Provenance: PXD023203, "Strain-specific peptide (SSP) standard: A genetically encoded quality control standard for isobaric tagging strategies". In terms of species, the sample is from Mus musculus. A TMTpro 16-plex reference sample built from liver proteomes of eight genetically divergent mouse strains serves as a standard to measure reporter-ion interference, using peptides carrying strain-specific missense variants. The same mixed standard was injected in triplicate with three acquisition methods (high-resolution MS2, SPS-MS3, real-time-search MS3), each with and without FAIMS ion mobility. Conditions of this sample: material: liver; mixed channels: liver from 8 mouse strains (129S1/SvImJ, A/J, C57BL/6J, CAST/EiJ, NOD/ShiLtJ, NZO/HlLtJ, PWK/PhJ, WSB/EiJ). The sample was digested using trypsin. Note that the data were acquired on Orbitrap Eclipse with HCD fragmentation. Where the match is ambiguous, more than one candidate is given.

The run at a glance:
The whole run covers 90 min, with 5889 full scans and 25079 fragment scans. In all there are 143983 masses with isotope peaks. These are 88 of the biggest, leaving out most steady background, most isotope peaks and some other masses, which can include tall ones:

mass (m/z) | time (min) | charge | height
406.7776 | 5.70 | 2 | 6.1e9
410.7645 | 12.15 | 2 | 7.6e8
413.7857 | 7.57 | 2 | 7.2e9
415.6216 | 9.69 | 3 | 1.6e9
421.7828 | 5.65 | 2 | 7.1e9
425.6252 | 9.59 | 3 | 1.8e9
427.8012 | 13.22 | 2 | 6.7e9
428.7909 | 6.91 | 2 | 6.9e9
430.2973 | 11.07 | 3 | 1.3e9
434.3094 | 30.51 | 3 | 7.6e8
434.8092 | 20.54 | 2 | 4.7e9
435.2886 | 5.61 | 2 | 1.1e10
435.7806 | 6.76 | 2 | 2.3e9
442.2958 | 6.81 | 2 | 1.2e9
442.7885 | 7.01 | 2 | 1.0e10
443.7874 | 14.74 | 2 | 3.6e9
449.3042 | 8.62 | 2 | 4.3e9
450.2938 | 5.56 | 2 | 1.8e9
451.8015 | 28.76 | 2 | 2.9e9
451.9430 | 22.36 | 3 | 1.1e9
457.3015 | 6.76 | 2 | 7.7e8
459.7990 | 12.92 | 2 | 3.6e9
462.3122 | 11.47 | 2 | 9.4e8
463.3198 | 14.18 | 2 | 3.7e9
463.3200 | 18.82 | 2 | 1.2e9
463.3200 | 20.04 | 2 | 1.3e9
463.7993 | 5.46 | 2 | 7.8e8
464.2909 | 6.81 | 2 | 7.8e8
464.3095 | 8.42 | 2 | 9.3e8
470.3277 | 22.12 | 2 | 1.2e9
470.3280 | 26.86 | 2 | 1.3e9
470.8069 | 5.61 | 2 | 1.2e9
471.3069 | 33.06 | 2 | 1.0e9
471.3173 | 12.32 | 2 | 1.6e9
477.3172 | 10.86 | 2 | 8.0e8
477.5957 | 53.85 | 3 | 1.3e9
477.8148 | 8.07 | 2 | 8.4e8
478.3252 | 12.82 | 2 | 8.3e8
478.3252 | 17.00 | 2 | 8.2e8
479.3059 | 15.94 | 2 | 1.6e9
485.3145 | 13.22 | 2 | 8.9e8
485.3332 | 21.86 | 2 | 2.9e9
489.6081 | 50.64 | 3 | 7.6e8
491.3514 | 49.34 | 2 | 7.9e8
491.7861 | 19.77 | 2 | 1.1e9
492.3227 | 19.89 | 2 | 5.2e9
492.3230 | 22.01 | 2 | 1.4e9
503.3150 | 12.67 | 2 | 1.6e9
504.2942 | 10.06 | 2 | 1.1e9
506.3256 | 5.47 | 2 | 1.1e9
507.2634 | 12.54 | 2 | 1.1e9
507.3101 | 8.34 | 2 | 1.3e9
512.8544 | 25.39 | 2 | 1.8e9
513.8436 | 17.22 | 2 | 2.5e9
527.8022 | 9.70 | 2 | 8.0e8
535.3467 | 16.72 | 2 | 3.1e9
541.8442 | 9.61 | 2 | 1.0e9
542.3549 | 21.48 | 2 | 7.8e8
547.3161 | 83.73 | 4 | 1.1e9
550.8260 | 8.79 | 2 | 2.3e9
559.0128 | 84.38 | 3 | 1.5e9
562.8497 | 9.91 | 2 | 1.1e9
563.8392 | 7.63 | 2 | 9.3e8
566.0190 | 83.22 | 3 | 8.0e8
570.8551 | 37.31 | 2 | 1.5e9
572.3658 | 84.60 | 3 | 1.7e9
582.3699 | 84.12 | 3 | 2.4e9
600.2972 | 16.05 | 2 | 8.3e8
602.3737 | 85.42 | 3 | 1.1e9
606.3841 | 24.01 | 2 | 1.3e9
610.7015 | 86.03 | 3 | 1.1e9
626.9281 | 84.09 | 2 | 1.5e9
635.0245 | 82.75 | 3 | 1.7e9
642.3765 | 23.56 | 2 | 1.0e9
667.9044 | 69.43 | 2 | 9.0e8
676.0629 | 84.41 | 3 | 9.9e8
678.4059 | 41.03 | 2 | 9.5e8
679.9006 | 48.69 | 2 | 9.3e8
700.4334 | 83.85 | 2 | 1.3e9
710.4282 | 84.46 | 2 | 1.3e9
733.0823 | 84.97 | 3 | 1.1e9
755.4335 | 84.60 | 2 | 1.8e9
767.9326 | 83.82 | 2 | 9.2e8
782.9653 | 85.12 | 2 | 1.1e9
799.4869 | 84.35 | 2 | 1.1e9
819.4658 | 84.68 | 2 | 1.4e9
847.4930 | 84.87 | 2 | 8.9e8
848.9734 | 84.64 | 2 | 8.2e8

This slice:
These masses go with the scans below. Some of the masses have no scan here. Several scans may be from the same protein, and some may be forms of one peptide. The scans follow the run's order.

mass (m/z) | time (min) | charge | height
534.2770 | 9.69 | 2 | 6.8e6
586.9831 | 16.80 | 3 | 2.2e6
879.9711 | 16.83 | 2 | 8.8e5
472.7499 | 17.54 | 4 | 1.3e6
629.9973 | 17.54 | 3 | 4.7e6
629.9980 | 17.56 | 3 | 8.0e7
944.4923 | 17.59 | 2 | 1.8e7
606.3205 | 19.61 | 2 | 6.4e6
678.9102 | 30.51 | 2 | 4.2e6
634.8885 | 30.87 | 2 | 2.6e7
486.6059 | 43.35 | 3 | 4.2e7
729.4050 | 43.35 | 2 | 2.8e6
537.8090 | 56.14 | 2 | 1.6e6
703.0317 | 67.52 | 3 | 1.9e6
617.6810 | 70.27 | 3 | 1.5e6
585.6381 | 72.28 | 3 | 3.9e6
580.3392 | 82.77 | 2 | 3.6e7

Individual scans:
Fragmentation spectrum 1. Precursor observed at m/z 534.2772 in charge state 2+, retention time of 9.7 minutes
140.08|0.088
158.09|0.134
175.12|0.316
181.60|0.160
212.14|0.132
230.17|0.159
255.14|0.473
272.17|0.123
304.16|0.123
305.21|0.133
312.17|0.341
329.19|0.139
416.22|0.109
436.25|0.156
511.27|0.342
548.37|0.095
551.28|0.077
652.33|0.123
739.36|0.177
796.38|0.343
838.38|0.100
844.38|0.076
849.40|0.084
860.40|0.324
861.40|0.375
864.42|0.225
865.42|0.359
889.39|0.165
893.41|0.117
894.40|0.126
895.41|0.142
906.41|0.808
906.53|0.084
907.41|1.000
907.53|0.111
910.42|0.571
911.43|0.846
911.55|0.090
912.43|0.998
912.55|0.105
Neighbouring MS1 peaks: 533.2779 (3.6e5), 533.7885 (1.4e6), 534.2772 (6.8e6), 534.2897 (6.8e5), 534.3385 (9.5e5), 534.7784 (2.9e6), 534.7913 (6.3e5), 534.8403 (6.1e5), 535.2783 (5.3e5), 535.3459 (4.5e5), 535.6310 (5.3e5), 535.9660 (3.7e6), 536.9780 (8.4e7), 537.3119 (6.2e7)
Best match: [TMTpro]-MS[Formyl]TSGPR [moderate, 80%]; else [TMTpro]-MST[Formyl]SGPR [very low, 5%]
The site of the modification is ambiguous.
From: Keratin, type II cytoskeletal 8 (Krt8, P11679) (or a close relative)
Matched peaks, taking the likeliest candidate: y2-NH3 (255.14), b5 (796.38), y3-NH3 (312.17), y1 (175.12), b4 (739.36), b1 (436.25), y3 (329.19), y1-NH3 (158.09), whole tag (305.21), y2 (272.17), b3 (652.33), y4 (416.22), b2 (551.28)

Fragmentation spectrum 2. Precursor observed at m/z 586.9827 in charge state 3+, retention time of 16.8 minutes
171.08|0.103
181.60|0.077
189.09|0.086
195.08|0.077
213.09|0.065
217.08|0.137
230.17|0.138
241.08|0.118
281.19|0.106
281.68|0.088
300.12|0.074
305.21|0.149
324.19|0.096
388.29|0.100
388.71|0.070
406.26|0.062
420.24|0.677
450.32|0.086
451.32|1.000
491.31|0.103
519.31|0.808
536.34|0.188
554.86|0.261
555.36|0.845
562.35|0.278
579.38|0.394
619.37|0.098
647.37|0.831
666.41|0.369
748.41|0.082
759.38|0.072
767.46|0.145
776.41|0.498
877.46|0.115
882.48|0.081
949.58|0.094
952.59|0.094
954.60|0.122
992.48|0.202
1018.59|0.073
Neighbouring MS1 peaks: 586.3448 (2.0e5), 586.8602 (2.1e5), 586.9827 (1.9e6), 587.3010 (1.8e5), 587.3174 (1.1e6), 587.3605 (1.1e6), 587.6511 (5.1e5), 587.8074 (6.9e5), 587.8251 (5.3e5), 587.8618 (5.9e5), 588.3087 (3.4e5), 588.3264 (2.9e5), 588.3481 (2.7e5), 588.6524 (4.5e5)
Best match: [TMTpro]-DVQETDTSQK[TMTpro] [very high, 99%]
From: Alpha-1-antitrypsin 1-1 (Serpina1a, P07758) (or a close relative)
Matched peaks: y1 (451.32), b3 (647.37), b2 (519.31), b1 (420.24), b4 (776.41), y2 (579.38), y3 (666.41), y2-NH3 (562.35), b6 (992.48), whole tag (305.21), y4 (767.46), int(TD) (217.08), b5 (877.46), int(TS-H2O) (171.08), a2 (491.31), a3 (619.37), y2-NH3^2 (281.68), int(TS) (189.09), a4 (748.41), y5 (882.48), b4-NH3 (759.38)

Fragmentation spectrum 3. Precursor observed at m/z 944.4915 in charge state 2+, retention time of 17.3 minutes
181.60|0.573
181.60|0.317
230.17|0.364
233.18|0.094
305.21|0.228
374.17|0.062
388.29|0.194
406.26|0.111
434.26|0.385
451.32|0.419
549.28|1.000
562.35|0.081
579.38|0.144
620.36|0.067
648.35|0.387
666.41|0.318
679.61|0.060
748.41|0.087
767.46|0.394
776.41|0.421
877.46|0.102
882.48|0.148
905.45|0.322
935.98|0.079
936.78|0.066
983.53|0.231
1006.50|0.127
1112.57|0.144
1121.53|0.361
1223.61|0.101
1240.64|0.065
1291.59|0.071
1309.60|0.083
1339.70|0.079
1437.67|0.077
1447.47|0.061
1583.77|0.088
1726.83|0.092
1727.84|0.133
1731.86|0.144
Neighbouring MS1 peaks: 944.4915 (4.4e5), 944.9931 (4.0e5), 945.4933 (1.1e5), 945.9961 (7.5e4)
Compared with scan 2, this peptide measures about 129.04 Da heavier. Recurring here: that scan's y1, y2, y3, y4 and y5. Moved by the same mass: scan 2's b1 to 549.28 (b2 here), b2 to 648.35 (b3 here), b3 to 776.41 (b4 here), b4 to 905.45 (b5 here), b5 to 1006.50 (b6 here).
Best match: [TMTpro]-EDVQETDTSQK[TMTpro] [very high, 99%]
From: Alpha-1-antitrypsin 1-1 (Serpina1a, P07758) (or a close relative)
Matched peaks: b2 (549.28), b4 (776.41), y1 (451.32), y4 (767.46), b3 (648.35), b1 (434.26), b7 (1121.53), b5 (905.45), y3 (666.41), y6 (983.53), whole tag (305.21), y5 (882.48), y7 (1112.57), y2 (579.38), b6 (1006.50), a1 (406.26), a5 (877.46), y8-NH3 (1223.61), a4 (748.41), b9 (1309.60), y2-NH3 (562.35), y9 (1339.70), prec-NH3^2 (935.98), b10 (1437.67), b9-H2O (1291.59), a3 (620.36), y8 (1240.64)

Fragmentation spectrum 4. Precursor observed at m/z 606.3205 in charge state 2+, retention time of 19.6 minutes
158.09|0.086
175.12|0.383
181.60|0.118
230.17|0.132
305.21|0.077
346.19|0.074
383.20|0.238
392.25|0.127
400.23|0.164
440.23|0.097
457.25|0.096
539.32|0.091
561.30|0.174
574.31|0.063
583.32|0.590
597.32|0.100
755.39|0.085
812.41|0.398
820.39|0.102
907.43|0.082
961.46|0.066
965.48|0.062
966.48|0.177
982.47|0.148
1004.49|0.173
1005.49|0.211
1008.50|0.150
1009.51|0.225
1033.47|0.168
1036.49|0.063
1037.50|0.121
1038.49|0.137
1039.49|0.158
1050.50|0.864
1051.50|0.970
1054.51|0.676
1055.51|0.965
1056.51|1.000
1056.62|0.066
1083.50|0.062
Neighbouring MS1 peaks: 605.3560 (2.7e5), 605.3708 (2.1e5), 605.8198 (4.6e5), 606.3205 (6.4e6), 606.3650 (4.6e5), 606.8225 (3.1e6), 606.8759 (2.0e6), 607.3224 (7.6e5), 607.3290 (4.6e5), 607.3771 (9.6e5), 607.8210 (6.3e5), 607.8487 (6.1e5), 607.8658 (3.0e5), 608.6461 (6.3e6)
Best match: [TMTpro]-SFTS[Formyl]GPGAR [low, 50%]; else [TMTpro]-SFT[Formyl]SGPGAR [low, 40%]
The site of the modification is ambiguous.
From: Keratin, type II cytoskeletal 8 (Krt8, P11679) (or a close relative)
Matched peaks, taking the likeliest candidate: b5 (812.41), y1 (175.12), y4-NH3 (383.20), b7 (966.48), y4 (400.23), b1 (392.25), y8 (820.39), prec-H2O^2 (597.32), y5-NH3 (440.23), y5 (457.25), b2 (539.32), y1-NH3 (158.09), b4 (755.39), whole tag (305.21)

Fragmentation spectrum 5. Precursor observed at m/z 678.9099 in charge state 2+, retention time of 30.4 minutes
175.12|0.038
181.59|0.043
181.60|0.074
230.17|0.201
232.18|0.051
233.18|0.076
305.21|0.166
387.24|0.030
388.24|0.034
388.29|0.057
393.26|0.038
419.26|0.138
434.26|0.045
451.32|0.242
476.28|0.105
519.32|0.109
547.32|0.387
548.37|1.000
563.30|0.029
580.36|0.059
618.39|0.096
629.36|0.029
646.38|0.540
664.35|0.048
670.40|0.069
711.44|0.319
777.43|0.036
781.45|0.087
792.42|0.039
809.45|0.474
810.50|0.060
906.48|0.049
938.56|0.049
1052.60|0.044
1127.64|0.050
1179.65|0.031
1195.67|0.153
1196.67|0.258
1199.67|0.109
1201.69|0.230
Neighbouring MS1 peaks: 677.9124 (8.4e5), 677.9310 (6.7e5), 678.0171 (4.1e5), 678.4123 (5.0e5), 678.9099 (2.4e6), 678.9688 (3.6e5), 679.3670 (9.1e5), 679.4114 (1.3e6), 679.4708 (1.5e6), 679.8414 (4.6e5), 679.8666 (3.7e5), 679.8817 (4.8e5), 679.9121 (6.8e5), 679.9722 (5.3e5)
Best match: [TMTpro]-NGAVYPK[TMTpro] [very high, 99%]
From: Galactose mutarotase (Galm, Q8K157)
Matched peaks: y2 (548.37), b4 (646.38), b5 (809.45), b3 (547.32), y3 (711.44), y1 (451.32), whole tag (305.21), b1 (419.26), a3 (519.32), b2 (476.28), a4 (618.39), a5 (781.45), prec-NH3^2 (670.40), y4 (810.50), y6 (938.56), b5-NH3 (792.42), b4-NH3 (629.36)

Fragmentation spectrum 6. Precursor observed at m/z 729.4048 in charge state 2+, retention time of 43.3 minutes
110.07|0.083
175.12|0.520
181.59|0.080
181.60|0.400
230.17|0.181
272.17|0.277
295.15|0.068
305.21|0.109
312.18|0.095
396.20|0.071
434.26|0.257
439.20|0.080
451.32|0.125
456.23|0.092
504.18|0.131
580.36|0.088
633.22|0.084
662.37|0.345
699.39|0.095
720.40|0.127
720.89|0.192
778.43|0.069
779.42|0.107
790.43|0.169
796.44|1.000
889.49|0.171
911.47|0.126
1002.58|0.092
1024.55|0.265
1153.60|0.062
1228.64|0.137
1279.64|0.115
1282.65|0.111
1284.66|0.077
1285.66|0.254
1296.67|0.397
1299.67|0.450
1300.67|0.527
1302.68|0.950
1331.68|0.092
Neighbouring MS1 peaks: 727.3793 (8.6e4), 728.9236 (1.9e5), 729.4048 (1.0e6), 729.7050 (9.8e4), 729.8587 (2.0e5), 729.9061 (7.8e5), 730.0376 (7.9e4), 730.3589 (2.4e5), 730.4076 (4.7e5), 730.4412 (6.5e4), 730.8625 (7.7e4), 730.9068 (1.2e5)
Best match: [TMTpro]-EIDQVIGSHR [very high, 99%]
From: Cytochrome P450 2B10 (Cyp2b10, P12791) (or a close relative)
Matched peaks: y7 (796.44), y1 (175.12), b3 (662.37), y9 (1024.55), b1 (434.26), prec-NH3^2 (720.89), b5 (889.49), b4 (790.43), prec-H2O^2 (720.40), y8 (911.47), whole tag (305.21), y7-NH3 (779.42), y2 (312.18), y4 (456.23), b6 (1002.58), imm. H (110.07), y4-NH3 (439.20), y7-H2O (778.43), y2-NH3 (295.15)

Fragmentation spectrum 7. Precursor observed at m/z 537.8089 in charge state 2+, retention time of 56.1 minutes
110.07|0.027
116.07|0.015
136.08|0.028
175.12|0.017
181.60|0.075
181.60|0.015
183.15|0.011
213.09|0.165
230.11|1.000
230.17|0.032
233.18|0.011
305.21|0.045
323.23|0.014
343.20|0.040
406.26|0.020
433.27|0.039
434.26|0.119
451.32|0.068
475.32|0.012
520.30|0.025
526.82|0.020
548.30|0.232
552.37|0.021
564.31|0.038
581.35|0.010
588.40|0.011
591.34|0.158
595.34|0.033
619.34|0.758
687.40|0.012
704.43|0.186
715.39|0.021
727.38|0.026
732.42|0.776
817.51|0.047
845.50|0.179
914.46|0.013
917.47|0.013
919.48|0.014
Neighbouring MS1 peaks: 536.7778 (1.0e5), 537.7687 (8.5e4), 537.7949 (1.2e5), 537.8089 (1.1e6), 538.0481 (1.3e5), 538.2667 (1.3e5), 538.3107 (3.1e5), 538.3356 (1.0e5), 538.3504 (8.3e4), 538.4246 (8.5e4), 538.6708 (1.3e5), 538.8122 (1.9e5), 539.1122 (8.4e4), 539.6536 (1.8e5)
Best match: [TMTpro]-ENALLPN [very high, 98%]
From: Fumarylacetoacetase (Fah, P35505)
Matched peaks: y2 (230.11), b4 (732.42), b3 (619.34), b2 (548.30), a4 (704.43), b5 (845.50), y2-NH3 (213.09), a3 (591.34), b1 (434.26), a5 (817.51), whole tag (305.21), y3 (343.20), a2 (520.30), b4-NH3 (715.39), a1 (406.26)

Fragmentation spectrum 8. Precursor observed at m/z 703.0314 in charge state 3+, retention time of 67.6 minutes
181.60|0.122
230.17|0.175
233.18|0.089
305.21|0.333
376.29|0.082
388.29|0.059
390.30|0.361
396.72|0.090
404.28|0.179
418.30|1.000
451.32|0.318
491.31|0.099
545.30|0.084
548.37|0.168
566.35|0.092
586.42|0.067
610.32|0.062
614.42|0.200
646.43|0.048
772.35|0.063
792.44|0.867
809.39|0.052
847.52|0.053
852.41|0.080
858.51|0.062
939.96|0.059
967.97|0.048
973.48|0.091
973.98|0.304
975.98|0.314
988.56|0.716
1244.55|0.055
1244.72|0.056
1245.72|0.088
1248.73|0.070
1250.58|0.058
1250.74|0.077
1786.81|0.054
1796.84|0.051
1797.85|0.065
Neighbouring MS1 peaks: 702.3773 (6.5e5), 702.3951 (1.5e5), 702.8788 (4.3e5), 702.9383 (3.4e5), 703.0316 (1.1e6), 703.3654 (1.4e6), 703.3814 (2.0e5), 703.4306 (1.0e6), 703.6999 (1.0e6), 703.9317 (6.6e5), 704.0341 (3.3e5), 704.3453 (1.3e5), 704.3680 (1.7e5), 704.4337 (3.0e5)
Best match: [TMTpro]-VSPDGEEGYPGELK[TMTpro] and a sodium ion in place of a proton (+21.982 Da), position not fixed by the fragments [low, 40%]; else anything else [low, 60%]
From: Galactose mutarotase (Galm, Q8K157), if the peptide is right
Matched peaks: whole tag (305.21), y1 (451.32), b1 (404.28), b2 (491.31), y7^2 (545.30), a1 (376.29), y13^2 (852.41)

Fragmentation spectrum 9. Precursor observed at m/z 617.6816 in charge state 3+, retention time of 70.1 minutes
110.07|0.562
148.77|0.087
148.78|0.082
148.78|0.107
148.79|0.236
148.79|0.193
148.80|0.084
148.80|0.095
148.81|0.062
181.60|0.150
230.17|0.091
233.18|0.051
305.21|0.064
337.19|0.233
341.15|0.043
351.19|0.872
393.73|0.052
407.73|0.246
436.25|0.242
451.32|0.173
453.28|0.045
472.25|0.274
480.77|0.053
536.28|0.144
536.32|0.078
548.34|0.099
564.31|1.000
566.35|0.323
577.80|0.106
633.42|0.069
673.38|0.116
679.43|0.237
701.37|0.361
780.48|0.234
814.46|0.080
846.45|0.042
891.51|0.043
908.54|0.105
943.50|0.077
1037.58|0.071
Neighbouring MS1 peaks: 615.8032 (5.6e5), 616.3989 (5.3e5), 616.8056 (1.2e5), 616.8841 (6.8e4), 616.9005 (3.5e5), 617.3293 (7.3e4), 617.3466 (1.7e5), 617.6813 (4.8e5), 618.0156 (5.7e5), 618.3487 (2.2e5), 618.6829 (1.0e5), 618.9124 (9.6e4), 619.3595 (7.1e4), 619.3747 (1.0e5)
Best match: [TMTpro]-MQHLEQTLS[Formyl]K[TMTpro] [high, 90%]
From: Alpha-1-antitrypsin 1-1 (Serpina1a, P07758) (or a close relative)
Matched peaks: b2 (564.31), b3^2 (351.19), imm. H (110.07), b3 (701.37), y2 (566.35), b5^2 (472.25), b4^2 (407.73), b1 (436.25), y3 (679.43), y4 (780.48), y1 (451.32), b6^2 (536.28), a3 (673.38), b7-H2O^2 (577.80), y5 (908.54), y2-H2O (548.34), b4 (814.46), a2 (536.32), b5 (943.50), y6 (1037.58), whole tag (305.21), y5-NH3 (891.51)

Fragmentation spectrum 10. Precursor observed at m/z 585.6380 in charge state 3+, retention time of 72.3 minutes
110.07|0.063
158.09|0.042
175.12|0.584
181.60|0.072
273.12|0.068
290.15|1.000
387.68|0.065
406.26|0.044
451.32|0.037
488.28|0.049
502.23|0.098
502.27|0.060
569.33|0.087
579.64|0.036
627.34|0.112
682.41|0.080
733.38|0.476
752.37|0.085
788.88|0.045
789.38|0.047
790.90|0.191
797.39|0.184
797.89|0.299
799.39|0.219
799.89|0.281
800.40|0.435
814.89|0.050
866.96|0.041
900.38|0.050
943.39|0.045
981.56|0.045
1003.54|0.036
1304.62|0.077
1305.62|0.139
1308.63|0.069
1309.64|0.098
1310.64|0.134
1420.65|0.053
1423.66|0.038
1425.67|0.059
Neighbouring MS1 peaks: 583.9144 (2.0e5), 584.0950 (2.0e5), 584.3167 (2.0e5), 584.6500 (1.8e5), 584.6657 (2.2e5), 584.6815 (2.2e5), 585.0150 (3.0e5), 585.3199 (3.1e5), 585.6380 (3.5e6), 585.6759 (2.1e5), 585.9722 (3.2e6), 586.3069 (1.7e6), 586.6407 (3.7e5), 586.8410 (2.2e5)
Best match: [TMTpro]-TYIIGELHPDDR and a sodium ion in place of a proton (+21.982 Da), position not fixed by the fragments [high, 90%]
From: Cytochrome b5 (Cyb5a, P56395)
Matched peaks: y2 (290.15), y1 (175.12), b10^2 (733.38), b11^2 (790.90), b8^2 (627.34), y4 (502.23), b2 (569.33), y6 (752.37), b3 (682.41), y2-NH3 (273.12), imm. H (110.07), y8-NH3 (943.39), b1 (406.26), y1-NH3 (158.09), prec-H2O^3 (579.64), b6 (1003.54)

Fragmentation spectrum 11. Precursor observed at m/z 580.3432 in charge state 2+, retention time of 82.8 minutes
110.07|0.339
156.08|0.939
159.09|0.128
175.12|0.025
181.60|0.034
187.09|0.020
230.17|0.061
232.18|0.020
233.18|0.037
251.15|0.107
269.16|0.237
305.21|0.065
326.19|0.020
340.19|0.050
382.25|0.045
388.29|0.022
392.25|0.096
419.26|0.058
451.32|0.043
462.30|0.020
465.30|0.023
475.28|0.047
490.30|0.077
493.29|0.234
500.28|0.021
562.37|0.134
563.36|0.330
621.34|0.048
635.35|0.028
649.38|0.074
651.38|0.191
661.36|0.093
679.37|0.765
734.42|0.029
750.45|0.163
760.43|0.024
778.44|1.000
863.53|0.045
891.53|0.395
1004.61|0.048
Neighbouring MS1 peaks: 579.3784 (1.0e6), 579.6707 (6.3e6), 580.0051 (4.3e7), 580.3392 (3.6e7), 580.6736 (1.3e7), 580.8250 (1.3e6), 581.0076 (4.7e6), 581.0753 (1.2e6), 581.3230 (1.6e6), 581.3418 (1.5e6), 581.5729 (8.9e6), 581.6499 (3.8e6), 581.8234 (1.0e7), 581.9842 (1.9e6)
Best match: [TMTpro]-STWVILH [very high, 99%]
From: Cytochrome b5 (Cyb5a, P56395)
Matched peaks: b4 (778.44), y1 (156.08), b3 (679.37), b5 (891.53), imm. H (110.07), y2 (269.16), b2 (493.29), a3 (651.38), a4 (750.45), imm. W (159.09), y2-H2O (251.15), b1 (392.25), b3-H2O (661.36), whole tag (305.21), b6 (1004.61), b2-H2O (475.28), y3 (382.25), a5 (863.53), b4-H2O (760.43), a2 (465.30), int(TWVI) (500.28)

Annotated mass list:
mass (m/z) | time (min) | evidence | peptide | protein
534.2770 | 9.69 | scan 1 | [TMTpro]-MS[Formyl]TSGPR (site uncertain) | Krt8 (or a close relative)
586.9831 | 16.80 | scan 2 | [TMTpro]-DVQETDTSQK[TMTpro] | Serpina1a (or a close relative)
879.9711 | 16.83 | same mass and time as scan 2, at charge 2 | [TMTpro]-DVQETDTSQK[TMTpro] | Serpina1a (or a close relative)
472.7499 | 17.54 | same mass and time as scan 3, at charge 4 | [TMTpro]-EDVQETDTSQK[TMTpro] | Serpina1a (or a close relative)
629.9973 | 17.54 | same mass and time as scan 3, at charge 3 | [TMTpro]-EDVQETDTSQK[TMTpro] | Serpina1a (or a close relative)
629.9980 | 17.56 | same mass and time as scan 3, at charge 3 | [TMTpro]-EDVQETDTSQK[TMTpro] | Serpina1a (or a close relative)
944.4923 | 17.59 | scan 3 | [TMTpro]-EDVQETDTSQK[TMTpro] | Serpina1a (or a close relative)
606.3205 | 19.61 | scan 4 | [TMTpro]-SFTS[Formyl]GPGAR (site uncertain) | Krt8 (or a close relative)
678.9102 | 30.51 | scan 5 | [TMTpro]-NGAVYPK[TMTpro] | Galm
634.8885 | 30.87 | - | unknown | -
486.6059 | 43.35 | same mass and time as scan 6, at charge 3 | [TMTpro]-EIDQVIGSHR | Cyp2b10 (or a close relative)
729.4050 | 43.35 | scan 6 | [TMTpro]-EIDQVIGSHR | Cyp2b10 (or a close relative)
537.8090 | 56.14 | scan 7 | [TMTpro]-ENALLPN | Fah
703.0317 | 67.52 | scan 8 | [TMTpro]-VSPDGEEGYPGELK[TMTpro] with a sodium ion in place of a proton (+21.982 Da); the site is not settled (only a guess) | Galm, if the peptide is right
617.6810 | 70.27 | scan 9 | [TMTpro]-MQHLEQTLS[Formyl]K[TMTpro] | Serpina1a (or a close relative)
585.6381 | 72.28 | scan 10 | [TMTpro]-TYIIGELHPDDR with a sodium ion in place of a proton (+21.982 Da); the site is not settled | Cyb5a
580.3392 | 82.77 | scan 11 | [TMTpro]-STWVILH | Cyb5a

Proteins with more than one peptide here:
- Scans 1 and 4: 2 peptides of Keratin, type II cytoskeletal 8 (Krt8, P11679). These scans cover residues 12-18 and 24-32 of its 490 residues.
- Scans 2, 3 and 9: 3 peptides of Alpha-1-antitrypsin 1-1 (Serpina1a, P07758). These scans cover residues 25-35 and 278-287 of its 413 residues. Each could also come from a close relative.
- Scans 10 and 11: 2 peptides of Cytochrome b5 (Cyb5a, P56395). These scans cover residues 25-31 and 78-89 of its 134 residues.